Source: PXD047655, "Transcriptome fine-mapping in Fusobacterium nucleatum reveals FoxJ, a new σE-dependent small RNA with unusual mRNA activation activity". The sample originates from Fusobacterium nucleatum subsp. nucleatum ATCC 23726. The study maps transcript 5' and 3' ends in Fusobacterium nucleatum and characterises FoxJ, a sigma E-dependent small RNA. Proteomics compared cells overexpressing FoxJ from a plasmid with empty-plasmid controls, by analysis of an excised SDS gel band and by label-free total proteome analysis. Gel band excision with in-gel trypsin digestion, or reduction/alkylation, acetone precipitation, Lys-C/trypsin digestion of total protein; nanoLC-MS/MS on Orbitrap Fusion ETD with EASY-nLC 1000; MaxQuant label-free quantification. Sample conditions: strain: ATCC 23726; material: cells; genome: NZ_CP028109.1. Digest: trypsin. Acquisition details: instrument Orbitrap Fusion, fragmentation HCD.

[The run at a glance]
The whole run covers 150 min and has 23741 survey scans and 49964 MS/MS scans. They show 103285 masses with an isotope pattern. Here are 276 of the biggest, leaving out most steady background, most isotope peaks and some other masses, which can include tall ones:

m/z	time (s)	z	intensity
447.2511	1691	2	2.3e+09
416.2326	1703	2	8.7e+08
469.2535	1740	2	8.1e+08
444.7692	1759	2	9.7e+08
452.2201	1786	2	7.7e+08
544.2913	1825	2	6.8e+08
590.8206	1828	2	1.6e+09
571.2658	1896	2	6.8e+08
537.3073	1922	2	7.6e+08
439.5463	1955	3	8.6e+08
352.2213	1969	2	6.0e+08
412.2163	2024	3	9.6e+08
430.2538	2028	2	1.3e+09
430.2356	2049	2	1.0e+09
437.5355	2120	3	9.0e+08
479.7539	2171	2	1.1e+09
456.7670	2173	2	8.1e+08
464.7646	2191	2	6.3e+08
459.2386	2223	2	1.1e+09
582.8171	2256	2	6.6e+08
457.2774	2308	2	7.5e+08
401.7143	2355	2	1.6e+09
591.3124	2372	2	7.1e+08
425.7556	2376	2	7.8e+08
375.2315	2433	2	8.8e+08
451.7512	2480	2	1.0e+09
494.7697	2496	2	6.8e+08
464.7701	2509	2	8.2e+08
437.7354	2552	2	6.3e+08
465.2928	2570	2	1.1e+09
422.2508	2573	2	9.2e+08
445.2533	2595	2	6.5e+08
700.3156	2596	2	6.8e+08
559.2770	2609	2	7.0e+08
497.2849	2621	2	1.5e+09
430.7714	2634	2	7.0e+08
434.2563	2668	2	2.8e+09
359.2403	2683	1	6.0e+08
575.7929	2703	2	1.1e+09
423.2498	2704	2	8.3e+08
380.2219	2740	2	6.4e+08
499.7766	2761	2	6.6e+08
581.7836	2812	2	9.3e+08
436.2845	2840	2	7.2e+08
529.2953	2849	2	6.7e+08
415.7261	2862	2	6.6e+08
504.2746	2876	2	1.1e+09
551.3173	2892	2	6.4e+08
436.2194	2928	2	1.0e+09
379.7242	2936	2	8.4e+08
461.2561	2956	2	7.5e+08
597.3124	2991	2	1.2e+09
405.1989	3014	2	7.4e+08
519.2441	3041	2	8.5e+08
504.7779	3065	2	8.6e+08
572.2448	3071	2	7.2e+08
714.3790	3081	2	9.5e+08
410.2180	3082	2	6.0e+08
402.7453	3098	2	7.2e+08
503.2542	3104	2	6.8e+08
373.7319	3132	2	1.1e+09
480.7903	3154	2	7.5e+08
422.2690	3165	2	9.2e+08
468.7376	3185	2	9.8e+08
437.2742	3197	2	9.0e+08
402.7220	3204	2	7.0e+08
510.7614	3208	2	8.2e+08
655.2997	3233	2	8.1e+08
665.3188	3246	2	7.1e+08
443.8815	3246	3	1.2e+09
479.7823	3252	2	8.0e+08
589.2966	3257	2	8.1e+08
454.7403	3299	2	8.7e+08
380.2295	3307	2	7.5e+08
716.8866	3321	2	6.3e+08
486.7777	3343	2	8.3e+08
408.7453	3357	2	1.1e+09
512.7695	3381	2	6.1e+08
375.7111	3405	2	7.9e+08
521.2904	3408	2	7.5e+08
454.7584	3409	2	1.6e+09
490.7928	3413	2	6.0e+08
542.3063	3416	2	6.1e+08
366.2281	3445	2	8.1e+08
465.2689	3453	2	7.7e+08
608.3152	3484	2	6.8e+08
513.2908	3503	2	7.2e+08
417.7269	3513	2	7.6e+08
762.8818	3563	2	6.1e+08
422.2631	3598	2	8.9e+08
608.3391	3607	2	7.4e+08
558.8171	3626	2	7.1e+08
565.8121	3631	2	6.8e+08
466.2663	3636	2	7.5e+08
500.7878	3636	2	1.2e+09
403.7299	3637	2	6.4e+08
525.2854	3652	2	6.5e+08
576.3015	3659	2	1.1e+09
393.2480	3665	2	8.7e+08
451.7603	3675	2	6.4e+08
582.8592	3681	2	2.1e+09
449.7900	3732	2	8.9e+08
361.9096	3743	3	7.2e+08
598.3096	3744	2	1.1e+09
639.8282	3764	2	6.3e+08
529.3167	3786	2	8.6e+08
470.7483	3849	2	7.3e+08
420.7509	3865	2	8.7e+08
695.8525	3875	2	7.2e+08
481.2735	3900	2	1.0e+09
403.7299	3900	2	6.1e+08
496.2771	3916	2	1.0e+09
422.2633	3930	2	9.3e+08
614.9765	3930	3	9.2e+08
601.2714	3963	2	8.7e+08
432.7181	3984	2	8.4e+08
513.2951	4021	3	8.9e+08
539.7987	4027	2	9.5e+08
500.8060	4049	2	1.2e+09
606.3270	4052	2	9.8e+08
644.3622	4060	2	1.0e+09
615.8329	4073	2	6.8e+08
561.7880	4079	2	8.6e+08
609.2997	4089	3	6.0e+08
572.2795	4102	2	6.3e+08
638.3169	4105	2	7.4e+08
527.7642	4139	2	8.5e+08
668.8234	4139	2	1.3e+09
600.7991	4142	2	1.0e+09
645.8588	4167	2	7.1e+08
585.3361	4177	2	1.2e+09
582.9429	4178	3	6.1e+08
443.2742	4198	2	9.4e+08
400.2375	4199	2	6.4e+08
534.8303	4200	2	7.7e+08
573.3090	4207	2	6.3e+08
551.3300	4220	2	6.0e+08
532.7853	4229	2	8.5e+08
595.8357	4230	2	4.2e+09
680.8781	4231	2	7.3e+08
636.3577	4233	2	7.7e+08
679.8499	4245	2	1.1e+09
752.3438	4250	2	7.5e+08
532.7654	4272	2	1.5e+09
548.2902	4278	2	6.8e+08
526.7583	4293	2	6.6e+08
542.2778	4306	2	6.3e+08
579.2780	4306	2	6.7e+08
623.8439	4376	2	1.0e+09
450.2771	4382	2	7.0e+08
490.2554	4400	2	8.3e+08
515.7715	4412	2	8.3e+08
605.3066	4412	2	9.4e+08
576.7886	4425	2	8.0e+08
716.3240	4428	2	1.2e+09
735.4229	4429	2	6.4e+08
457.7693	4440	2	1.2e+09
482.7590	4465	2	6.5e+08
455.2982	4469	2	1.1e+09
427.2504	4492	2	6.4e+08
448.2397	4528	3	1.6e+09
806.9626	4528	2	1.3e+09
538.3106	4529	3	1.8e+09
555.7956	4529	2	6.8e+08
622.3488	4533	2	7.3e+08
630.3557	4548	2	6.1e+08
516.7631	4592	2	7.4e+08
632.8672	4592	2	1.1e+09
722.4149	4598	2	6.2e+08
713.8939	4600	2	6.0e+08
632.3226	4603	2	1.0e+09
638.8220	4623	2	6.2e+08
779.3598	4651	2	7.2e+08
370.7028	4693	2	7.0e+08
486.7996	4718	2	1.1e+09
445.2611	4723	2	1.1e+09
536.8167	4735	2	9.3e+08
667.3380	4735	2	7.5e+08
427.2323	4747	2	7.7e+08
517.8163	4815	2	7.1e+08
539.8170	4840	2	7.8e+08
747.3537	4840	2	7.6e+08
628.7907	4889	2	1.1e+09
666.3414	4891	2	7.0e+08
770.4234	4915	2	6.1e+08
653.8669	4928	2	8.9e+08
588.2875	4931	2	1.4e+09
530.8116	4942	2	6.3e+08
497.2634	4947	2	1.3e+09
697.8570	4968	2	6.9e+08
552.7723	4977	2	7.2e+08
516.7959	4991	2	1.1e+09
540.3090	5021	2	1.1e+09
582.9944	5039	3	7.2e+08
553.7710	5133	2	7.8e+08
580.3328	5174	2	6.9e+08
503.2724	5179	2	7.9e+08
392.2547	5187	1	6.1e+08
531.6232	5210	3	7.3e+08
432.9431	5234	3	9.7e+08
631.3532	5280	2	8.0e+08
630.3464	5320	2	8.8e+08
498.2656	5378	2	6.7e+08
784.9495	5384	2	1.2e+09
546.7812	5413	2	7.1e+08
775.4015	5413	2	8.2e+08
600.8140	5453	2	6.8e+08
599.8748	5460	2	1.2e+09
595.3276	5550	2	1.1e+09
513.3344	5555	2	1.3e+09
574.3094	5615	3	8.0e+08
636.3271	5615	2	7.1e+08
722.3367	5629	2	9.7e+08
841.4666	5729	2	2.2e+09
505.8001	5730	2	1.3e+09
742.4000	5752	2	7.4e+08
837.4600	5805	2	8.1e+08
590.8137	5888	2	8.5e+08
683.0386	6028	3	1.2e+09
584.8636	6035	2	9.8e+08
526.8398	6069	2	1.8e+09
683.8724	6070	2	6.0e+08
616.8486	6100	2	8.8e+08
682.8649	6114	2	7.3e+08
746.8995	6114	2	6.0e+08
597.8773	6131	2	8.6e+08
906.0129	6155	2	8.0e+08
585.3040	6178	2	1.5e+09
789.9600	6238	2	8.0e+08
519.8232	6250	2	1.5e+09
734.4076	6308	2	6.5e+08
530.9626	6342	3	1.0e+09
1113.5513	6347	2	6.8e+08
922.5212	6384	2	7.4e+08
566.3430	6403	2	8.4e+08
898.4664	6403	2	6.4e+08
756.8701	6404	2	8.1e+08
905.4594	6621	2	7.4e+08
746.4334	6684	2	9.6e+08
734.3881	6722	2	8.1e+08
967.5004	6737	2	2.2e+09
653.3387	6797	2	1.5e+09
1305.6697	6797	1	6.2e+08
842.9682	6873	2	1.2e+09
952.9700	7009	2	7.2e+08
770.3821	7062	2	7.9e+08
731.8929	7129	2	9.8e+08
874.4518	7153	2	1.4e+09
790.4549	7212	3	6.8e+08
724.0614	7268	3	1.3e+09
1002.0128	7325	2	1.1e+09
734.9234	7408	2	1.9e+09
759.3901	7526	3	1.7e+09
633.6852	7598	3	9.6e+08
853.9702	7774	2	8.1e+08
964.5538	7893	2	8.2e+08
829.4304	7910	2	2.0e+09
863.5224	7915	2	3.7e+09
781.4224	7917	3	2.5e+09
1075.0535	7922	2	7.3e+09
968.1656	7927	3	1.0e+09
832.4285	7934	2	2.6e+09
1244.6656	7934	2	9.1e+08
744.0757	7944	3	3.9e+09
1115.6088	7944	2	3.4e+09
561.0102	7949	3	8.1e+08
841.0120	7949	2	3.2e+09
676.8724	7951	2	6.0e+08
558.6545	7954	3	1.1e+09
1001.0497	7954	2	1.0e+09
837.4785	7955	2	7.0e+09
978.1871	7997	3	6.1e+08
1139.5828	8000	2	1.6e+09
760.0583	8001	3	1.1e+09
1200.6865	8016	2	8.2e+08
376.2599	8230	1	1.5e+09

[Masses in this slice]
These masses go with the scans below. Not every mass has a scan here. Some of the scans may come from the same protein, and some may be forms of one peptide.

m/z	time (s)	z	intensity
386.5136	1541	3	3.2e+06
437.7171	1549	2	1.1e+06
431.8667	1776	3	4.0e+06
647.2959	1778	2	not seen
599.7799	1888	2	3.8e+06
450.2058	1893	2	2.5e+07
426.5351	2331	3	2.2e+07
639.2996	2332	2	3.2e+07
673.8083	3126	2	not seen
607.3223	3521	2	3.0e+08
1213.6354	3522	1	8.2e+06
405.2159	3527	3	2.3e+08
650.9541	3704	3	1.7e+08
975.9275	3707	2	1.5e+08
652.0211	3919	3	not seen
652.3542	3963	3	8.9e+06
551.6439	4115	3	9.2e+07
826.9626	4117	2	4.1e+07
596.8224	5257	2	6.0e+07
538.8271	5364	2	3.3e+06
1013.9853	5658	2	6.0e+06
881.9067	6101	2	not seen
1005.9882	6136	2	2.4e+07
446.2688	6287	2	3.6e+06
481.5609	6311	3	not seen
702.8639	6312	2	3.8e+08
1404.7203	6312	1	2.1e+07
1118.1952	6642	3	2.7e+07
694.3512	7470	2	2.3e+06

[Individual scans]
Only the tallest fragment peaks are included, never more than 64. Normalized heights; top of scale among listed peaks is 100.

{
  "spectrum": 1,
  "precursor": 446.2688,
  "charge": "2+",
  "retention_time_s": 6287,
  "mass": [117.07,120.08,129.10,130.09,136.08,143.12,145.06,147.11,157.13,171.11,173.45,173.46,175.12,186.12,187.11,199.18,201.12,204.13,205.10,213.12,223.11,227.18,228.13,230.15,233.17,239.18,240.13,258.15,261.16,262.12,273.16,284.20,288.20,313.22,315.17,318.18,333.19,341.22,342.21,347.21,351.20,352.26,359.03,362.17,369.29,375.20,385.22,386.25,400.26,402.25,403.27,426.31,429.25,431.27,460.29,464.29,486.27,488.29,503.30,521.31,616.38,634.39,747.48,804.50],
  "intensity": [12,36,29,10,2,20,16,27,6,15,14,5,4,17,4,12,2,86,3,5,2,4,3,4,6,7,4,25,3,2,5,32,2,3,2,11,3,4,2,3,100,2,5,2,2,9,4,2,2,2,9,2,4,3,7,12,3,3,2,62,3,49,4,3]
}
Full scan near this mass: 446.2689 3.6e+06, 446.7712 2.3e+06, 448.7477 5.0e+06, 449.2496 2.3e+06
Sequence: SGILGLFGK (confidence 0.99)
From: Acetate kinase (ackA, Q8RED7)
Fragment ions: 117.07: a2; 120.08: imm. F; 129.10: y1-H2O; 130.09: y1-NH3; 143.12: GI-CO internal; 145.06: b2; 147.11: y1; 171.11: GI internal; 186.12: y2-H2O; 187.11: y2-NH3; 199.18: IL-CO internal; 204.13: y2; 205.10: FG internal; 227.18: IL internal; 230.15: a3; 240.13: b3-H2O; 258.15: b3; 261.16: y5++; 284.20: GIL internal; 318.18: GLF internal; 333.19: y3-H2O; 341.22: GILG internal; 351.20: y3; 375.20: GLFG internal; 431.27: LGLF internal; 464.29: y4; 521.31: y5; 634.39: y6; 747.48: y7; 804.50: y8

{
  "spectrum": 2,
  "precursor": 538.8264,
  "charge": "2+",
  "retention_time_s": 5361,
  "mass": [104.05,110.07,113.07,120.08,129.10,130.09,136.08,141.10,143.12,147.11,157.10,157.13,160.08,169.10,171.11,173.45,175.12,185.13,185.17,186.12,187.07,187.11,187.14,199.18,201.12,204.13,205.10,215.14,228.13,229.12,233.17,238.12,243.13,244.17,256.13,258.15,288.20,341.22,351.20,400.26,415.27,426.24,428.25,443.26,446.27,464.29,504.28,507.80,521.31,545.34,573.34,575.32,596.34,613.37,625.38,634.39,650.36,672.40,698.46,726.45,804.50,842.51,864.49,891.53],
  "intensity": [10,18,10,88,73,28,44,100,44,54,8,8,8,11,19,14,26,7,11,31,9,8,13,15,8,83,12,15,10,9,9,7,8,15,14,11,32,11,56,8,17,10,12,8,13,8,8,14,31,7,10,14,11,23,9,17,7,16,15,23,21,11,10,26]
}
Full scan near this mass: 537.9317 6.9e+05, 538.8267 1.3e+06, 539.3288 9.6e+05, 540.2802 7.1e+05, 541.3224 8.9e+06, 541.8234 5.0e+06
Compared with scan 1, the neutral mass is about 185.12 Da heavier. Recurring here: that scan's y1, y2, y3, y4, y5, y6 and y8. Moved by the same mass: that scan's b3 to 443.26 (b4 here).
Sequence: (cam)-KSGILGLFGK (confidence 0.85) / none of these (confidence 0.15)
From: Acetate kinase (ackA, Q8RED7)
Fragment ions: 120.08: imm. F; 129.10: y1-H2O; 130.09: y1-NH3; 143.12: GI-CO internal; 147.11: y1; 171.11: GI internal; 186.12: b1; 187.11: y2-NH3; 204.13: y2; 256.13: b2-NH3; 258.15: SGI internal; 341.22: GILG internal; 351.20: y3; 415.27: a4; 426.24: b4-NH3; 443.26: b4; 446.27: y9++; 464.29: y4; 504.28: y5-NH3; 521.31: y5; 596.34: b6-NH3; 613.37: b6; 634.39: y6; 698.46: a7; 726.45: b7; 804.50: y8; 891.53: y9

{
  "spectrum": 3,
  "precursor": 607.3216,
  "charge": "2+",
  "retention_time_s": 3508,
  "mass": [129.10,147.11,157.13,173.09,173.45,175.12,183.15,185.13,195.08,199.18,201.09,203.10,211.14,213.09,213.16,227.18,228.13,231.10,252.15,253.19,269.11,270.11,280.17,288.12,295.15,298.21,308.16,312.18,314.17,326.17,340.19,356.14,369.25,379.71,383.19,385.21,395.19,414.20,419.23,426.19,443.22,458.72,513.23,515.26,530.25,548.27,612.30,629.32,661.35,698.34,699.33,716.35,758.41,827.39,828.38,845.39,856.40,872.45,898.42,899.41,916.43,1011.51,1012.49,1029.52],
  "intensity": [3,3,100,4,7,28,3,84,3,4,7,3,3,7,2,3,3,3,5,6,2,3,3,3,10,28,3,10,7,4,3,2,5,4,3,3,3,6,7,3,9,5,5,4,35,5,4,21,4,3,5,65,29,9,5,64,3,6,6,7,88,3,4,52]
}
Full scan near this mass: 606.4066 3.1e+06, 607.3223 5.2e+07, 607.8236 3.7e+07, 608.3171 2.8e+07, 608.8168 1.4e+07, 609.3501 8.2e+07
Sequence: AILAESVSMHR (confidence 0.99)
From: Acetate kinase (ackA, Q8RED7)
Fragment ions: 157.13: a2; 173.09: AE-CO internal; 175.12: y1; 185.13: b2; 199.18: IL-CO internal; 201.09: AE internal; 227.18: IL internal; 269.11: MH internal; 270.11: AES-H2O internal; 288.12: AES internal; 295.15: y2-NH3; 298.21: b3; 312.18: y2; 314.17: LAE internal; 356.14: SMH internal; 369.25: b4; 414.20: y7-H2O++; 426.19: y3-NH3; 443.22: y3; 458.72: y8++; 513.23: y4-NH3; 515.26: y9++; 530.25: y4; 612.30: y5-NH3; 629.32: y5; 698.34: y6-H2O; 699.33: y6-NH3; 716.35: y6; 827.39: y7-H2O; 828.38: y7-NH3; 845.39: y7; 898.42: y8-H2O; 899.41: y8-NH3; 916.43: y8; 1011.51: y9-H2O; 1012.49: y9-NH3; 1029.52: y9

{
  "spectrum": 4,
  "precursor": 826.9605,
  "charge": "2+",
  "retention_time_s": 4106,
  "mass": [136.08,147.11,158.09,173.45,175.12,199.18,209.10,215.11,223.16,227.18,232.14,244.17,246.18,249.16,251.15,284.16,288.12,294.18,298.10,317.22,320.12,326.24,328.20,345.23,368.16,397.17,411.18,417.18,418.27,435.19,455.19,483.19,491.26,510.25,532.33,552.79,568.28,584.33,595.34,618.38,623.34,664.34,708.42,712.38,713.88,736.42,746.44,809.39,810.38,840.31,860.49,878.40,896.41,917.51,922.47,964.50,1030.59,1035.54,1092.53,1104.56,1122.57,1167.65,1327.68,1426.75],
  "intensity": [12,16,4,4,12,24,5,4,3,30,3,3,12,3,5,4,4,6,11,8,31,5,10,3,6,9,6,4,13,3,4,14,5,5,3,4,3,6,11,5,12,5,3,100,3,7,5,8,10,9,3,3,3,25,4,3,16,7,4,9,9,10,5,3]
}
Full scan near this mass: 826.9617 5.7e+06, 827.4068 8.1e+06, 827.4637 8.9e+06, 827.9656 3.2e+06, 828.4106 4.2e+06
Sequence: IIVC(cam)HLGNGASITAVK (confidence 0.99)
From: Acetate kinase (ackA, Q8RED7)
Fragment ions: 147.11: y1; 199.18: a2; 223.16: HL-CO internal; 227.18: b2; 246.18: y2; 251.15: HL internal; 298.10: C(cam)H internal; 317.22: y3; 326.24: b3; 397.17: VC(cam)H internal; 411.18: C(cam)HL internal; 418.27: y4; 510.25: IVC(cam)H internal; 552.79: b11-H2O++; 584.33: y12++; 595.34: a5; 618.38: y6; 623.34: b5; 664.34: y13++; 708.42: a6; 713.88: y14++; 736.42: b6; 746.44: y8; 860.49: y9; 917.51: y10; 964.50: b9; 1030.59: y11; 1035.54: b10; 1104.56: b11-H2O; 1122.57: b11; 1167.65: y12; 1327.68: y13; 1426.75: y14

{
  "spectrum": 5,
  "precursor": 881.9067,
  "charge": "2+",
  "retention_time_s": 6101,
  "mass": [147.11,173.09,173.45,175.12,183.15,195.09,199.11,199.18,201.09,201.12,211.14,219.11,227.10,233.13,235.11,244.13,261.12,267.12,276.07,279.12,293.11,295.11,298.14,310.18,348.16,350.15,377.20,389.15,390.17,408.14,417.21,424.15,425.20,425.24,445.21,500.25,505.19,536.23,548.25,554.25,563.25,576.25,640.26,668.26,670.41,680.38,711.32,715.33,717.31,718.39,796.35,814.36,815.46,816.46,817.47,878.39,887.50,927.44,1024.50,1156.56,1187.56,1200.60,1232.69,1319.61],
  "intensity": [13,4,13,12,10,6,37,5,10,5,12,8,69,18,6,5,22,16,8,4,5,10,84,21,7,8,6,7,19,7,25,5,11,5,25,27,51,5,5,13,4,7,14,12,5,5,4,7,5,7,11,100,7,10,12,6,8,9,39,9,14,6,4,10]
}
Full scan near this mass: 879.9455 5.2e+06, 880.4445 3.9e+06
Sequence: PEAFMYPLPYEDYK (confidence 0.99)
From: Acetate kinase (ackA, Q8RED7)
Fragment ions: 147.11: y1; 173.09: EA-CO internal; 183.15: PL-CO internal; 199.11: a2; 201.09: EA internal; 211.14: PL internal; 219.11: AF internal; 227.10: b2; 233.13: YP-CO internal; 261.12: YP internal; 267.12: MY-CO internal; 279.12: FM internal; 293.11: YE internal; 295.11: MY internal; 298.14: b3; 310.18: y2; 348.16: EAF internal; 350.15: AFM internal; 390.17: PYE internal; 408.14: YED internal; 417.21: a4; 425.20: y3; 445.21: b4; 505.19: PYED internal; 536.23: y4-H2O; 548.25: a5; 554.25: y4; 576.25: b5; 668.26: PYEDY internal; 715.33: PLPYED internal; 717.31: y5; 796.35: y6-H2O; 814.36: y6; 927.44: y7; 1024.50: y8; 1187.56: y9

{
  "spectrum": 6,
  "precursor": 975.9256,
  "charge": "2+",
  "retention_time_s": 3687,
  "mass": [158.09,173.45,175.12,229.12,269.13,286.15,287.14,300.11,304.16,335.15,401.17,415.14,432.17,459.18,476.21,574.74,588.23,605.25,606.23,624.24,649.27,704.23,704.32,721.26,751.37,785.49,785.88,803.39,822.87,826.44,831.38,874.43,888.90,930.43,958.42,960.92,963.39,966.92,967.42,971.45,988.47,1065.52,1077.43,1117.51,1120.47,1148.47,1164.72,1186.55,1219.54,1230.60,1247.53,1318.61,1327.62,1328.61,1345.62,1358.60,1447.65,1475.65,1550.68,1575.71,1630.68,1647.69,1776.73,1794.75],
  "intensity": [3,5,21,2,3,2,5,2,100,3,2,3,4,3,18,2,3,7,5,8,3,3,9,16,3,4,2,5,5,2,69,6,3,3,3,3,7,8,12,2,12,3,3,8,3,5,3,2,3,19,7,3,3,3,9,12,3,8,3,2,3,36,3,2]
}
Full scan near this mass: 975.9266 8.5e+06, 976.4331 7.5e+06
Sequence: SSDC(cam)RDLENAVVEGDER (confidence 0.99)
From: Acetate kinase (ackA, Q8RED7)
Fragment ions: 158.09: y1-NH3; 175.12: y1; 229.12: DL internal; 286.15: y2-H2O; 287.14: y2-NH3; 304.16: y2; 432.17: DC(cam)R internal; 459.18: y4-NH3; 476.21: y4; 574.74: b10++; 588.23: b5-H2O; 605.25: y5; 606.23: b5; 704.23: b6-NH3; 704.32: y6; 721.26: b6; 751.37: y13++; 803.39: y7; 822.87: y14-NH3++; 831.38: y14++; 874.43: y8; 888.90: y15++; 963.39: b8; 966.92: precursor-H2O++; 967.42: precursor-NH3++; 971.45: y9-NH3; 988.47: y9; 1077.43: b9; 1117.51: y10; 1120.47: a10; 1148.47: b10; 1219.54: a11; 1230.60: y11; 1247.53: b11; 1327.62: y12-H2O; 1345.62: y12; 1447.65: a13; 1475.65: b13; 1647.69: b15; 1776.73: b16

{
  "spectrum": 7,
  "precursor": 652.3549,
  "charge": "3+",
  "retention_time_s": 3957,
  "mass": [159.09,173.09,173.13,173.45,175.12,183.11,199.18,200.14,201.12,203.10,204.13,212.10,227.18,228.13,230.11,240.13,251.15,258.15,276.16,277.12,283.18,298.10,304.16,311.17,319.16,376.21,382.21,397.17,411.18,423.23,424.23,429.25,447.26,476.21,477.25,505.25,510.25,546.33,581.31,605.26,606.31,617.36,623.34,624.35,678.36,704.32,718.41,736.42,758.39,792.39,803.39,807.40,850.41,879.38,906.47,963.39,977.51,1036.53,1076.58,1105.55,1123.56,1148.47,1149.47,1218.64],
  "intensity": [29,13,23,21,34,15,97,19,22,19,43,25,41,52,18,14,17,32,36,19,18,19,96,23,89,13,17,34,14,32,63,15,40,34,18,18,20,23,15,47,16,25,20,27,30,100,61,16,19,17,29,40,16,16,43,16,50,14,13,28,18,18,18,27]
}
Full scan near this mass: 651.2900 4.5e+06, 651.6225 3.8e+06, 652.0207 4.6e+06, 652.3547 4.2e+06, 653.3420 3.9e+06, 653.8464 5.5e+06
Sequence: IIVC(cam)HLGN(deam)GASITAVKDGK as its M+1 isotope (confidence 0.90)
From: Acetate kinase (ackA, Q8RED7)
Fragment ions: 199.18: a2; 204.13: y2; 227.18: b2; 319.16: y3; 397.17: VC(cam)H internal; 411.18: C(cam)HL internal; 429.25: y4-H2O; 447.26: y4; 510.25: b10-NH3++; 546.33: y5; 581.31: y12++; 617.36: y6; 623.34: b5; 718.41: y7; 736.42: b6; 1036.53: b10; 1105.55: b11-H2O; 1123.56: b11; 1218.64: y13

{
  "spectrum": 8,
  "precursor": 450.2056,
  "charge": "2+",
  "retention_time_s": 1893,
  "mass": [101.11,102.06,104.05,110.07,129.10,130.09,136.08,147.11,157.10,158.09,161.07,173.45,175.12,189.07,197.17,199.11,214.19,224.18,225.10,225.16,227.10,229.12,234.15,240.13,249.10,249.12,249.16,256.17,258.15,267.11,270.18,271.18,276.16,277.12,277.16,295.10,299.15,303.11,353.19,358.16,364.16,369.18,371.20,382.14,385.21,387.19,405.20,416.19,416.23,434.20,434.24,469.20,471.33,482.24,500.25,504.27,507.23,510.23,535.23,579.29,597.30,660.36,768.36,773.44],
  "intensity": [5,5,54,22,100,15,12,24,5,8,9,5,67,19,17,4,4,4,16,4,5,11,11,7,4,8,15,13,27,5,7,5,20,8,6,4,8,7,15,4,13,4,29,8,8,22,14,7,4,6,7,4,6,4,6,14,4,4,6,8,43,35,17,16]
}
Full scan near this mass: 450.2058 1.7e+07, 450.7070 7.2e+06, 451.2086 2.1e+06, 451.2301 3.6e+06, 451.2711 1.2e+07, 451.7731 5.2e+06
Sequence: MGNPEHSK (confidence 0.99)
From: Acetate kinase (ackA, Q8RED7)
Fragment ions: 101.11: imm. K; 102.06: imm. E; 104.05: imm. M; 110.07: imm. H; 129.10: y1-H2O; 130.09: y1-NH3; 147.11: y1; 161.07: a2; 189.07: b2; 234.15: y2; 299.15: y5++; 303.11: b3; 353.19: y3-H2O; 364.16: PEH internal; 371.20: y3; 482.24: y4-H2O; 500.25: y4; 579.29: y5-H2O; 597.30: y5; 768.36: y7

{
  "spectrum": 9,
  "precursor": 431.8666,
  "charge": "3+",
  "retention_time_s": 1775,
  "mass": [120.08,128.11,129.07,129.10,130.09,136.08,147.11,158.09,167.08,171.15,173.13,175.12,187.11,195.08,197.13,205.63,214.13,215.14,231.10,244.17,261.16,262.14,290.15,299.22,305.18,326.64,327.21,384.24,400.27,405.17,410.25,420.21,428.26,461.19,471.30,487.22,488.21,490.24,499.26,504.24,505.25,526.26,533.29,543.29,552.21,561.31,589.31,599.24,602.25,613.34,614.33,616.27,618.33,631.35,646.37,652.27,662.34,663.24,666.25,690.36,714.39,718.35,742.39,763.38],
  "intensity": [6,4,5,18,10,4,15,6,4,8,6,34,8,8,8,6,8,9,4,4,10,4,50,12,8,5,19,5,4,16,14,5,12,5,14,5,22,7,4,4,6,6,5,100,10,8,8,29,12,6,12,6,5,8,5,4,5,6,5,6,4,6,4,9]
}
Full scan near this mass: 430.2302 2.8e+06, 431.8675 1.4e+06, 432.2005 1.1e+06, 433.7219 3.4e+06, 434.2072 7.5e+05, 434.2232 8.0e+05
Sequence: RGLTDAQM(ox)DDR (confidence 0.99)
From: Acetate kinase (ackA, Q8RED7)
Fragment ions: 158.09: y1-NH3; 175.12: y1; 197.13: LT-H2O internal; 205.63: b4-H2O++; 214.13: b2; 215.14: LT internal; 290.15: y2; 299.22: a3; 327.21: b3; 400.27: a4; 405.17: y3; 410.25: b4-H2O; 428.26: b4; 488.21: y4-CH4SO; 526.26: b5-NH3; 543.29: b5; 552.21: y4; 614.33: b6; 616.27: y5-CH4SO; 663.24: y5-NH3; 714.39: a7; 742.39: b7

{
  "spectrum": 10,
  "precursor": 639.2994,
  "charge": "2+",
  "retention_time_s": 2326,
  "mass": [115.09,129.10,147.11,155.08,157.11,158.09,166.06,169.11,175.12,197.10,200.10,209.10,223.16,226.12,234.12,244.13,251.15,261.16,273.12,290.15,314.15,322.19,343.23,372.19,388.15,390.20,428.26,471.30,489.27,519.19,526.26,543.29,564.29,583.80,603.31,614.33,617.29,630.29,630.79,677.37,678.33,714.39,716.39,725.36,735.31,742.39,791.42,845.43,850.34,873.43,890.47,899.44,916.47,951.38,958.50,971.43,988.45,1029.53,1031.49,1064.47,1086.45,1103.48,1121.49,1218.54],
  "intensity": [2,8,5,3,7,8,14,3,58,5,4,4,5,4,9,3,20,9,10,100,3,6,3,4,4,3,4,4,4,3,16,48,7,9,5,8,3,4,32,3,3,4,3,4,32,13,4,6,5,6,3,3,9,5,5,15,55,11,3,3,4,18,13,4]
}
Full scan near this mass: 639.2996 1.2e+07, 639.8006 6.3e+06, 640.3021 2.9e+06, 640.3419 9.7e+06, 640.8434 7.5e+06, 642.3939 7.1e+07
Compared with scan 9, this peptide measures about 15.99 Da lighter. The peaks in common include that scan's b4, b5, b6, b7, y1 and y2.
Sequence: RGLTDAQMDDR (confidence 0.99)
From: Acetate kinase (ackA, Q8RED7)
Fragment ions: 157.11: y1-H2O; 158.09: y1-NH3; 175.12: y1; 197.10: b2-NH3; 200.10: AQ internal; 273.12: y2-NH3; 290.15: y2; 388.15: y3-NH3; 428.26: b4; 519.19: y4-NH3; 526.26: b5-NH3; 543.29: b5; 614.33: b6; 630.29: precursor-H2O++; 630.79: precursor-NH3++; 714.39: a7; 725.36: b7-NH3; 735.31: y6; 742.39: b7; 845.43: a8; 850.34: y7; 873.43: b8; 951.38: y8; 971.43: b9-NH3; 988.45: b9; 1064.47: y9; 1086.45: b10-NH3; 1103.48: b10; 1121.49: y10

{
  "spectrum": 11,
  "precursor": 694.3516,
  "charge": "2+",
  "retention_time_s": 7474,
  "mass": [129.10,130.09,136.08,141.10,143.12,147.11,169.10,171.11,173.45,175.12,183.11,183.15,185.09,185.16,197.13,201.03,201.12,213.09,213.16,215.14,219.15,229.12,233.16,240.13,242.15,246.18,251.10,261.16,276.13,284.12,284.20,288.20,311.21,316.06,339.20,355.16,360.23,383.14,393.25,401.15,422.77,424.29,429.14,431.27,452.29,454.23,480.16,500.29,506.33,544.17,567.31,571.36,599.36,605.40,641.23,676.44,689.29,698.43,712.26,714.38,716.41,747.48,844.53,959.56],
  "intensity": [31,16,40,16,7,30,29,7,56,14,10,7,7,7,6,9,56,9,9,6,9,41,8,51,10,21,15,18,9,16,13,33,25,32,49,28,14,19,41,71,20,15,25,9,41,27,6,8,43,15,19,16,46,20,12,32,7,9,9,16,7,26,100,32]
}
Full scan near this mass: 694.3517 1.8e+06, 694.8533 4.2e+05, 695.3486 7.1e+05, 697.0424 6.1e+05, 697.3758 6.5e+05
Sequence: C(pyrocam)GDIDPAAVLFVK (confidence 0.75) / none of these (confidence 0.25)
From: Acetate kinase (ackA, Q8RED7), if the peptide is right
Fragment ions: 129.10: y1-H2O; 130.09: y1-NH3; 147.11: y1; 201.03: b2; 240.13: PAA internal; 242.15: AAV internal; 246.18: y2; 284.12: DPA internal; 284.20: AVL internal; 316.06: b3; 339.20: PAAV internal; 355.16: DPAA internal; 360.23: VLF internal; 393.25: y3; 401.15: a4; 422.77: y8++; 429.14: b4; 431.27: AVLF internal; 452.29: PAAVL internal; 506.33: y4; 544.17: b5; 599.36: PAAVLF internal; 605.40: y5; 641.23: b6; 676.44: y6; 712.26: b7; 747.48: y7; 844.53: y8; 959.56: y9

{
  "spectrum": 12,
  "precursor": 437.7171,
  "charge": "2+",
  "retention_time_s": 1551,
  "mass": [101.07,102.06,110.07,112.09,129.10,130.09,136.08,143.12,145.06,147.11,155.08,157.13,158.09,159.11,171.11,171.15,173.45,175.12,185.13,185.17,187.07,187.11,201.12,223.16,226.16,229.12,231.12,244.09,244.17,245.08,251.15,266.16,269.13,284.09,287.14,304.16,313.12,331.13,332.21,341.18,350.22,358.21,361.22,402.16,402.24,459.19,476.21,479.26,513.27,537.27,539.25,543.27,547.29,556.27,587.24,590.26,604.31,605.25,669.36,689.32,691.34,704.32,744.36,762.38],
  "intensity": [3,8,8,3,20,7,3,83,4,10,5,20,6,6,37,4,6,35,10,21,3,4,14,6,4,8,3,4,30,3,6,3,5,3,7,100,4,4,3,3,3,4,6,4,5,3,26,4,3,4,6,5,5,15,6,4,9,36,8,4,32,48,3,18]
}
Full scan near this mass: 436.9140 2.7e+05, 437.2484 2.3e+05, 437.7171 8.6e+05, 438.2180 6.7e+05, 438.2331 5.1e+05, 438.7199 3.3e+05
Compared with scan 6, this peptide measures about 1076.42 Da lighter. Recurring here: scan 6's y1, y2, y4, y5 and y6. Moved by the same mass: that scan's b11 to 171.11 (b2 here).
Sequence: AVVEGDER (confidence 0.99)
From: Acetate kinase (ackA, Q8RED7)
Fragment ions: 102.06: imm. E; 112.09: imm. R-NH3; 143.12: a2; 158.09: y1-NH3; 171.11: b2; 175.12: y1; 187.07: EG internal; 201.12: VE-CO internal; 229.12: VE internal; 245.08: DE internal; 287.14: y2-NH3; 304.16: y2; 402.16: y3-NH3; 459.19: y4-NH3; 476.21: y4; 587.24: y5-H2O; 605.25: y5; 704.32: y6

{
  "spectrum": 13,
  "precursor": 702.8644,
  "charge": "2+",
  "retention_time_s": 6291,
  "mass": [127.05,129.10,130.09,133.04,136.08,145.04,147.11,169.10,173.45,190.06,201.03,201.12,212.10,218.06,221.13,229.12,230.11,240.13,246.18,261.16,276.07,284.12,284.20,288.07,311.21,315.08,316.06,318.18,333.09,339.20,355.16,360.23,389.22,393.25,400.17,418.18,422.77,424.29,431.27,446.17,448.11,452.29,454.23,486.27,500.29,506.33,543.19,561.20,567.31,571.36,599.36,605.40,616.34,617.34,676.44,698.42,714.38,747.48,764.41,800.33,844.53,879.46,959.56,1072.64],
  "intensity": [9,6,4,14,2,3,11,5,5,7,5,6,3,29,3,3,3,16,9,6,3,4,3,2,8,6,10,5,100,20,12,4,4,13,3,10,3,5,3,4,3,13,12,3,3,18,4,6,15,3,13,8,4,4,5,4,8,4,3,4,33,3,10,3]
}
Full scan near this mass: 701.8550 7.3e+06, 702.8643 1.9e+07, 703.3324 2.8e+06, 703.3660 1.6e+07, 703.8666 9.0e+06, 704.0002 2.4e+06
Sequence: C(cam)GDIDPAAVLFVK (confidence 0.99)
From: Acetate kinase (ackA, Q8RED7)
Fragment ions: 129.10: y1-H2O; 130.09: y1-NH3; 133.04: a1; 147.11: y1; 169.10: PA internal; 190.06: a2; 201.12: DI-CO internal; 218.06: b2; 229.12: DI internal; 240.13: PAA internal; 246.18: y2; 261.16: LF internal; 284.12: DPA internal; 284.20: AVL internal; 315.08: b3-H2O; 333.09: b3; 339.20: PAAV internal; 355.16: DPAA internal; 360.23: VLF internal; 393.25: y3; 418.18: a4; 422.77: y8++; 431.27: AVLF internal; 446.17: b4; 452.29: PAAVL internal; 506.33: y4; 543.19: b5-H2O; 561.20: b5; 599.36: PAAVLF internal; 605.40: y5; 676.44: y6; 747.48: y7; 800.33: b8; 844.53: y8; 959.56: y9; 1072.64: y10

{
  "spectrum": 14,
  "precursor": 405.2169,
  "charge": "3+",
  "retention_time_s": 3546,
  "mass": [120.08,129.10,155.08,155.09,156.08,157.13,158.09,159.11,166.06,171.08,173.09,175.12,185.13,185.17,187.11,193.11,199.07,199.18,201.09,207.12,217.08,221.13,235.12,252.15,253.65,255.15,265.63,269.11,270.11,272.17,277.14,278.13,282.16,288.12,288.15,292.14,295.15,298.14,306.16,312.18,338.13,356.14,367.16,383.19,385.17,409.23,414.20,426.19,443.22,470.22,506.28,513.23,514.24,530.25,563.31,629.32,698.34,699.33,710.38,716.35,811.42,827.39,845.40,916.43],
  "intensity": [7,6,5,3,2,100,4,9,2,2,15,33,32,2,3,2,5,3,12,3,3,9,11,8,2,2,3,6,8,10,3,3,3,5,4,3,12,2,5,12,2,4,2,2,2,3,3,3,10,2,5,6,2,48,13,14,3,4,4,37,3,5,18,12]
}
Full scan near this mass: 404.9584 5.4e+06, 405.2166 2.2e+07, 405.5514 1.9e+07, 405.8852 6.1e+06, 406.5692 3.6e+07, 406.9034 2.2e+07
The same neutral mass as scan 3, in a different charge state. Recurring here: that scan's y1, y2, y3, y4, y5, y6, y7 and y8.
Sequence: AILAESVSMHR (confidence 0.99)
From: Acetate kinase (ackA, Q8RED7)
Fragment ions: 157.13: a2; 158.09: y1-NH3; 159.11: SV-CO internal; 173.09: AE-CO internal; 175.12: y1; 185.13: b2; 187.11: SV internal; 199.07: ES-H2O internal; 201.09: AE internal; 217.08: ES internal; 265.63: y4++; 269.11: MH internal; 270.11: AES-H2O internal; 288.12: AES internal; 295.15: y2-NH3; 306.16: y5-H2O++; 312.18: y2; 338.13: SMH-H2O internal; 356.14: SMH internal; 414.20: y7-H2O++; 426.19: y3-NH3; 443.22: y3; 513.23: y4-NH3; 530.25: y4; 629.32: y5; 698.34: y6-H2O; 699.33: y6-NH3; 716.35: y6; 827.39: y7-H2O; 845.40: y7; 916.43: y8

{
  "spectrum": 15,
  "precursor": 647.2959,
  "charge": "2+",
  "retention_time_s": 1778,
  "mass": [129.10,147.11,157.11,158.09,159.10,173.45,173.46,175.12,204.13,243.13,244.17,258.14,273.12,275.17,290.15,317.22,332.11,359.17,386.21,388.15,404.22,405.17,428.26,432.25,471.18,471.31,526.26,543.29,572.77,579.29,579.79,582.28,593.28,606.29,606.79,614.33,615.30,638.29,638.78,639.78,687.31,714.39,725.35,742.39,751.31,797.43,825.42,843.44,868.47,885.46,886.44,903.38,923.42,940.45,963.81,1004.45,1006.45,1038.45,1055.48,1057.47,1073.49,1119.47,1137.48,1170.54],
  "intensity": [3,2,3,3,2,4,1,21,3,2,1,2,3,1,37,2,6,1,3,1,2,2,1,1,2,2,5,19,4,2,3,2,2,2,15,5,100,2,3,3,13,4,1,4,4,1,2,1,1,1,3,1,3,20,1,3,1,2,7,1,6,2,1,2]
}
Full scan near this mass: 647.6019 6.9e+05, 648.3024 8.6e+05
Same neutral mass as scan 9, at another charge and at about the same time. The peaks in common include that scan's b4, b5, b6, b7, y1, y2 and y3.
Sequence: RGLTDAQM(ox)DDR (confidence 0.99)
From: Acetate kinase (ackA, Q8RED7)
Fragment ions: 157.11: y1-H2O; 158.09: y1-NH3; 175.12: y1; 273.12: y2-NH3; 290.15: y2; 388.15: y3-NH3; 405.17: y3; 428.26: b4; 526.26: b5-NH3; 543.29: b5; 614.33: b6; 615.30: precursor-CH4SO++; 638.29: precursor-H2O++; 638.78: precursor-NH3++; 687.31: y6-CH4SO; 714.39: a7; 725.35: b7-NH3; 742.39: b7; 751.31: y6; 825.42: b8-CH4SO; 903.38: y8-CH4SO; 940.45: b9-CH4SO; 1004.45: b9; 1055.48: b10-CH4SO; 1073.49: y10-CH4SO; 1119.47: b10; 1137.48: y10

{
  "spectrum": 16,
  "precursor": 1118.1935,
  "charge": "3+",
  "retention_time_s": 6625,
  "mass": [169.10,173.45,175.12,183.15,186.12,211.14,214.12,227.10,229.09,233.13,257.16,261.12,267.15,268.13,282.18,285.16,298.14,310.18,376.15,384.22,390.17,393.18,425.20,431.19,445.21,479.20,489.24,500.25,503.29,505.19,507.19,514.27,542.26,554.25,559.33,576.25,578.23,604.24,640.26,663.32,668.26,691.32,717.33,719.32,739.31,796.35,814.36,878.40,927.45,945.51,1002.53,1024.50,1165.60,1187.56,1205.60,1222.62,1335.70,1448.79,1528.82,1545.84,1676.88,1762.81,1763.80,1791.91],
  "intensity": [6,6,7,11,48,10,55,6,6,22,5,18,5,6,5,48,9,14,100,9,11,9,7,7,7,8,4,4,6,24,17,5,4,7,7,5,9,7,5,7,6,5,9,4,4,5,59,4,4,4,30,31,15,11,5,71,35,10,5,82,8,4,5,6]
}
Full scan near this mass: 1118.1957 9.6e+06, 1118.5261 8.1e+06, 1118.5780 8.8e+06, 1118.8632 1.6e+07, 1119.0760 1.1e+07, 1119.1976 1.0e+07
Compared with scan 5, the neutral mass is about 1589.76 Da heavier. Shared peaks include that scan's y2, y3, y4, y6, y7, y8 and y9.
Sequence: NVAVFDTAFHQTMKPEAFMYPLPYEDYK (confidence 0.90)
From: Acetate kinase (ackA, Q8RED7)
Fragment ions: 186.12: a2; 214.12: b2; 257.16: a3; 267.15: b3-H2O; 268.13: b3-NH3; 285.16: b3; 298.14: PEA internal; 310.18: y2; 384.22: b4; 390.17: PYE internal; 425.20: y3; 445.21: PEAF internal; 479.20: EAFM internal; 505.19: PYED internal; 514.27: b5-NH3; 554.25: y4; 576.25: PEAFM internal; 668.26: PYEDY internal; 739.31: PEAFMY internal; 796.35: y6-H2O; 814.36: y6; 927.45: y7; 1024.50: y8; 1187.56: y9; 1762.81: y14; 1763.80: y14 M+1
Probably mixed in: ALPYDMPIIGYGTNNINTLR, 2+, precursor 1118.57. Ions: 175.12: y1; 282.18: b3; 503.29: y4; 691.32: b6; 945.51: y8; 1002.53: y9; 1165.60: y10; 1222.62: y11; 1335.70: y12; 1448.79: y13; 1545.84: y14; 1676.88: y15; 1791.91: y16

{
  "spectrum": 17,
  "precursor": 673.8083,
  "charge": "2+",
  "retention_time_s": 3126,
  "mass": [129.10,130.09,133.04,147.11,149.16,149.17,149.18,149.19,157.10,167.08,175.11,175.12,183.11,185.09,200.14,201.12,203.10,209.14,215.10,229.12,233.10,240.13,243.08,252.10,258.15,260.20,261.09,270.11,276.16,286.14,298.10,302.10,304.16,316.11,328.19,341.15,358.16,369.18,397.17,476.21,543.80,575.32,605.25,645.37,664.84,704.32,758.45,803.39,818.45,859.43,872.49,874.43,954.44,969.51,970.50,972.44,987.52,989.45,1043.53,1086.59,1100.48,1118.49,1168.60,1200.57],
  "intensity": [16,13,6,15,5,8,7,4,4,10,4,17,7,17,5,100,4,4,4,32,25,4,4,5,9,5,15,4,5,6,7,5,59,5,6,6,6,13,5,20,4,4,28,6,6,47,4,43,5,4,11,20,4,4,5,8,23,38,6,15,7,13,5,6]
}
Compared with scan 12, this peptide measures about 472.18 Da heavier. Recurring here: that scan's y1, y2, y4, y5 and y6.
Sequence: DLEN(deam)AVVEGDER (confidence 0.99)
From: Acetate kinase (ackA, Q8RED7)
Fragment ions: 175.12: y1; 201.12: a2; 229.12: b2; 286.14: N(deam)AV internal; 298.10: EN(deam)A-H2O internal; 302.10: EGD internal; 304.16: y2; 316.11: EN(deam)A internal; 328.19: VVE internal; 358.16: b3; 476.21: y4; 605.25: y5; 704.32: y6; 803.39: y7; 874.43: y8; 989.45: y9; 1100.48: y10-H2O; 1118.49: y10

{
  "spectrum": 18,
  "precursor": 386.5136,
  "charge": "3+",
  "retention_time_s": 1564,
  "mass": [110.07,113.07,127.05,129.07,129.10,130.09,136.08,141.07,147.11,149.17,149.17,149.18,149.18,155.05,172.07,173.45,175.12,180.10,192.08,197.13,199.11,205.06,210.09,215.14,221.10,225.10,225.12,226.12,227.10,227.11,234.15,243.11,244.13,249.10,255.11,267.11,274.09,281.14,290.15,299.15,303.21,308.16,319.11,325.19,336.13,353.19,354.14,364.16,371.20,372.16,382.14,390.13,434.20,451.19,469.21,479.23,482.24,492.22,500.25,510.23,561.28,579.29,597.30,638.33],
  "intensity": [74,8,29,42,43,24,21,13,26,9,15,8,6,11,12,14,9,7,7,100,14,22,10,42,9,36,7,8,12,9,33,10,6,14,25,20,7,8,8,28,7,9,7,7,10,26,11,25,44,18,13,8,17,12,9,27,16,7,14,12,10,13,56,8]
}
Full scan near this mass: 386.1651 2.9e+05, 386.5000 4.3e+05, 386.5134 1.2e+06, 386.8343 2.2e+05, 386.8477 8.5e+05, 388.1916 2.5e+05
Relative to scan 8, the neutral mass is about 258.12 Da heavier. The peaks in common include that scan's y1, y2, y3, y4, y5 and y5++.
Sequence: EIM(ox)GNPEHSK (confidence 0.99)
From: Acetate kinase (ackA, Q8RED7)
Fragment ions: 110.07: imm. H; 129.10: y1-H2O; 130.09: y1-NH3; 147.11: y1; 215.14: a2; 225.12: b2-H2O; 234.15: y2; 290.15: y5-H2O++; 299.15: y5++; 319.11: M(ox)GN internal; 336.13: EHS-H2O internal; 353.19: y3-H2O; 354.14: EHS internal; 364.16: PEH internal; 371.20: y3; 372.16: b3-H2O; 451.19: PEHS internal; 482.24: y4-H2O; 500.25: y4; 579.29: y5-H2O; 597.30: y5

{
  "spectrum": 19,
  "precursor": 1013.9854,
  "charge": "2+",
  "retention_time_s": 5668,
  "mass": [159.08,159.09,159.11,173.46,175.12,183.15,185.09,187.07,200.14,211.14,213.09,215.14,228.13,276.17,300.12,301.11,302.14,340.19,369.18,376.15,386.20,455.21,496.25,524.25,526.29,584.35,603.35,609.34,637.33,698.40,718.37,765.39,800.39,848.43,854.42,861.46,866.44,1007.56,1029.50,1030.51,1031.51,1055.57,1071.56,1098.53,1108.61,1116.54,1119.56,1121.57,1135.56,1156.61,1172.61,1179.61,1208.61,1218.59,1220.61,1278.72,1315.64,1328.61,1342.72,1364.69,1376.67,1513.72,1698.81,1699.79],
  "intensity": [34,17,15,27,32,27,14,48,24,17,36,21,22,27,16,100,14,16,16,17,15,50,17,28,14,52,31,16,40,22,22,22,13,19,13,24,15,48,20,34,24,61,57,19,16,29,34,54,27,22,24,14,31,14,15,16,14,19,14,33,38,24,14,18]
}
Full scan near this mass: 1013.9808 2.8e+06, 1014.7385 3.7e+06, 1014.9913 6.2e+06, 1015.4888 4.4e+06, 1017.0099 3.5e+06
Sequence: SVDTSM(ox)GLTPLQGLM(ox)MGTR (confidence 0.50) / SVDTSM(ox)GLTPLQGLMM(ox)GTR (confidence 0.35)
The doubt is over which residue is modified.
From: Acetate kinase (ackA, Q8RED7)
Fragment ions (best match): 159.11: a2; 175.12: y1; 276.17: y2; 302.14: b3; 854.42: y16-H2O++; 1055.57: y10-CH4SO; 1119.56: y10; 1156.61: y11-CH4SO; 1220.61: y11
Probably mixed in: DANIPLEDVTYINAHGTSTPTNDVVETR, 3+, precursor 1014.82. Ions: 187.07: b2; 301.11: b3; 603.35: y5; 718.37: y6; 1030.51: y9; 1218.59: y11; 1376.67: y13; 1513.72: y14; 1698.81: y16

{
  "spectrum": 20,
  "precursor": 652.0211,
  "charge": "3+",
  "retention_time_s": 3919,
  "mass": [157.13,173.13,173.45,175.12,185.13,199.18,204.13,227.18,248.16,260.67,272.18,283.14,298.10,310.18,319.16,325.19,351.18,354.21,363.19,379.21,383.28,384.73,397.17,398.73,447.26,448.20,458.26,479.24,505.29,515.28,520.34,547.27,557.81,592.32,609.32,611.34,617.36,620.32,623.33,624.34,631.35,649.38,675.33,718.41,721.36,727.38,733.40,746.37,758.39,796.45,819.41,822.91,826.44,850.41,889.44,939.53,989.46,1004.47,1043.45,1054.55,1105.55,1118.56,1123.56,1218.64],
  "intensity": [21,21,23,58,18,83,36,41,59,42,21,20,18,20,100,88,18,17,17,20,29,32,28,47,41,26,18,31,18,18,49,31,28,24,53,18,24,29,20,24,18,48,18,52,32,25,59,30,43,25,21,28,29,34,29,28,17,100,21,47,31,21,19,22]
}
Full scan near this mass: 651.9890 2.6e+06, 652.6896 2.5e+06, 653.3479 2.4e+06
Compared with scan 4, this peptide measures about 301.14 Da heavier. Recurring here: that scan's b2 and b5. Moved by the same mass: scan 4's y10 to 1218.64 (y13 here).
Sequence: IIVC(cam)HLGN(deam)GASITAVKDGK (confidence 0.90)
From: Acetate kinase (ackA, Q8RED7)
Fragment ions: 199.18: a2; 204.13: y2; 227.18: b2; 319.16: y3; 397.17: VC(cam)H internal; 447.26: y4; 515.28: y11-NH3++; 617.36: y6; 623.33: b5; 718.41: y7; 1105.55: b11-H2O; 1123.56: b11; 1218.64: y13

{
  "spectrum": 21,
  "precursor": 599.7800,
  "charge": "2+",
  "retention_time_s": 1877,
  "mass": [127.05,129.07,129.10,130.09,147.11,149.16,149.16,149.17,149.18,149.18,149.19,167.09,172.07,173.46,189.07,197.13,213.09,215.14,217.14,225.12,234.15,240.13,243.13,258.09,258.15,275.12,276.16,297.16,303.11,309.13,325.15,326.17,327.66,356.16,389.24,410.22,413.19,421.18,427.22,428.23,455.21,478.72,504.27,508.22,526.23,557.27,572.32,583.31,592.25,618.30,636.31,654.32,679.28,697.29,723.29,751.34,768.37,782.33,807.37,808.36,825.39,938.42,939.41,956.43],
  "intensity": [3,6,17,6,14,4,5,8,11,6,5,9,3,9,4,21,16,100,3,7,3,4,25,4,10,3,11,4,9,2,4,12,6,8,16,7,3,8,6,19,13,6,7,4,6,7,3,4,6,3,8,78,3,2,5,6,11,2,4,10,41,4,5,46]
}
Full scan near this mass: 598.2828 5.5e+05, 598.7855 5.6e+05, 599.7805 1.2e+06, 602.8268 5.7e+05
Sequence: EIMGNPEH(cam)SK (confidence 0.75) / none of these (confidence 0.25)
From: Acetate kinase (ackA, Q8RED7), if the peptide is right
Fragment ions: 129.10: y1-H2O; 130.09: y1-NH3; 147.11: y1; 172.07: GN internal; 189.07: MG internal; 215.14: a2; 225.12: b2-H2O; 234.15: y2; 243.13: b2; 303.11: MGN internal; 327.66: y5++; 356.16: b3-H2O; 410.22: y3-H2O; 413.19: y7++; 421.18: PEH(cam) internal; 428.23: y3; 478.72: y8++; 508.22: PEH(cam)S internal; 557.27: y4; 636.31: y5-H2O; 654.32: y5; 751.34: y6-NH3; 768.37: y6; 807.37: y7-H2O; 808.36: y7-NH3; 825.39: y7; 938.42: y8-H2O; 939.41: y8-NH3; 956.43: y8

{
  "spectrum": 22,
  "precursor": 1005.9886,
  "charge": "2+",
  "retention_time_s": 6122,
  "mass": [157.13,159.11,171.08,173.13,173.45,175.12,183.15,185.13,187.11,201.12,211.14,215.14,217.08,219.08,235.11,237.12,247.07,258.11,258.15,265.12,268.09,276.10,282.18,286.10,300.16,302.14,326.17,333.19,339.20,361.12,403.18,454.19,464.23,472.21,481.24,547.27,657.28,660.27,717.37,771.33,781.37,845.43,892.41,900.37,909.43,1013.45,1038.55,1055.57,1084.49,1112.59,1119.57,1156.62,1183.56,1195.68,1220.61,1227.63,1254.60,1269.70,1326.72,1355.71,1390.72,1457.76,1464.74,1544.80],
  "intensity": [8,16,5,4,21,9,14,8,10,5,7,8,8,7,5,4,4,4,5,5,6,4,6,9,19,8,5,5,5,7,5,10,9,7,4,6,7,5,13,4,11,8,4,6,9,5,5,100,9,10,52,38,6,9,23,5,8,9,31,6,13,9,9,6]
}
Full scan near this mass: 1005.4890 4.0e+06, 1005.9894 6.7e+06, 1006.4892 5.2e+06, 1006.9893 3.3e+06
Sequence: SVDTSMGLTPLQGLM(ox)MGTR (confidence 0.95)
From: Acetate kinase (ackA, Q8RED7)
Fragment ions: 159.11: a2; 175.12: y1; 187.11: b2; 276.10: SMG internal; 302.14: b3; 333.19: y3; 339.20: PLQ internal; 403.18: b4; 464.23: y4; 472.21: b5-H2O; 547.27: y5-CH4SO; 660.27: b7-H2O; 717.37: y7-CH4SO; 781.37: y7; 845.43: y8-CH4SO; 892.41: b9; 909.43: y8; 1055.57: y10-CH4SO; 1119.57: y10; 1156.62: y11-CH4SO; 1220.61: y11; 1269.70: y12-CH4SO; 1326.72: y13-CH4SO; 1390.72: y13; 1457.76: y14-CH4SO; 1544.80: y15-CH4SO

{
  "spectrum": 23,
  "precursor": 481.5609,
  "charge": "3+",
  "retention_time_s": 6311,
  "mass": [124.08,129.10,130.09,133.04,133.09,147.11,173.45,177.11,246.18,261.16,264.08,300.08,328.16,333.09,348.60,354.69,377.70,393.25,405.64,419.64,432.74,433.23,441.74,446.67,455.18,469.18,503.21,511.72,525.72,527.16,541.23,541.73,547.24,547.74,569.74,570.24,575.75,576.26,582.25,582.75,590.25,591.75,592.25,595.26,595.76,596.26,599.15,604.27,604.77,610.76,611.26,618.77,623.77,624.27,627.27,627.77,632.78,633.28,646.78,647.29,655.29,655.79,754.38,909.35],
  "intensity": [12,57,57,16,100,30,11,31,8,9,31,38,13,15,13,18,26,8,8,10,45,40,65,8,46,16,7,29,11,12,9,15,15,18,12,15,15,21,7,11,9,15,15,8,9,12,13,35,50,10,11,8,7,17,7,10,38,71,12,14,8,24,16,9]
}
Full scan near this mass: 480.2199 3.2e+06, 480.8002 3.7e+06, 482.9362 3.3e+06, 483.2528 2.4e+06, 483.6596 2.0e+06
Sequence: C(cam)GDIDPAAVLFVK plus a calcium ion in place of two protons (+37.947 Da), site not determined (confidence 0.40) / none of these (confidence 0.60)
From: Acetate kinase (ackA, Q8RED7), if the peptide is right
Fragment ions: 129.10: y1-H2O; 130.09: y1-NH3; 133.04: a1; 147.11: y1; 246.18: y2; 333.09: b3; 393.25: y3; 599.15: b5

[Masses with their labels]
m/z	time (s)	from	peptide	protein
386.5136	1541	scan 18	EIM(ox)GNPEHSK	ackA
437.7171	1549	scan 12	AVVEGDER	ackA
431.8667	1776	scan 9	RGLTDAQM(ox)DDR	ackA
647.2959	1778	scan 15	RGLTDAQM(ox)DDR	ackA
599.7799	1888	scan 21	EIMGNPEH(cam)SK (uncertain)	ackA, if the peptide is right
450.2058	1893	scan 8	MGNPEHSK	ackA
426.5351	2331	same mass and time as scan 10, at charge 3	RGLTDAQMDDR	ackA
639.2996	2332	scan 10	RGLTDAQMDDR	ackA
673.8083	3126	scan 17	DLEN(deam)AVVEGDER	ackA
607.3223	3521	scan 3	AILAESVSMHR	ackA
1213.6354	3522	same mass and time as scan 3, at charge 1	AILAESVSMHR	ackA
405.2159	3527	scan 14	AILAESVSMHR	ackA
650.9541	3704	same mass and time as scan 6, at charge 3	SSDC(cam)RDLENAVVEGDER	ackA
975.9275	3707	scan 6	SSDC(cam)RDLENAVVEGDER	ackA
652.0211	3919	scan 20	IIVC(cam)HLGN(deam)GASITAVKDGK	ackA
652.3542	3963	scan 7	IIVC(cam)HLGN(deam)GASITAVKDGK as its M+1 isotope	ackA
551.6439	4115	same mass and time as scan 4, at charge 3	IIVC(cam)HLGNGASITAVK	ackA
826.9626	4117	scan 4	IIVC(cam)HLGNGASITAVK	ackA
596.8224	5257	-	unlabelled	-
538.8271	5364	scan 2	(cam)-KSGILGLFGK	ackA
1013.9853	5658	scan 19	SVDTSM(ox)GLTPLQGLM(ox)MGTR (site uncertain)	ackA
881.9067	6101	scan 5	PEAFMYPLPYEDYK	ackA
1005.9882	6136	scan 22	SVDTSMGLTPLQGLM(ox)MGTR	ackA
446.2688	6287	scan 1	SGILGLFGK	ackA
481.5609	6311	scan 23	C(cam)GDIDPAAVLFVK and a calcium ion in place of two protons (+37.947 Da), position not fixed by the fragments (only a guess)	ackA, if the peptide is right
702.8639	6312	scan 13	C(cam)GDIDPAAVLFVK	ackA
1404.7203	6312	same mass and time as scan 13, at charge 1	C(cam)GDIDPAAVLFVK	ackA
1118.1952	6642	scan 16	NVAVFDTAFHQTMKPEAFMYPLPYEDYK	ackA
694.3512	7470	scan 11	C(pyrocam)GDIDPAAVLFVK (uncertain)	ackA, if the peptide is right

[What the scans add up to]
- Scans 1, 2, 3, 4, 5, 6, 7, 8, 9, 10, 12, 13, 14, 15, 16, 17, 18, 19, 20 and 22: 15 peptides of Acetate kinase (ackA, Q8RED7). These scans cover residues 144-171, 194-254, 257-267 and 271-308 of its 398 residues. Scans 11, 21 and 23 may belong here too.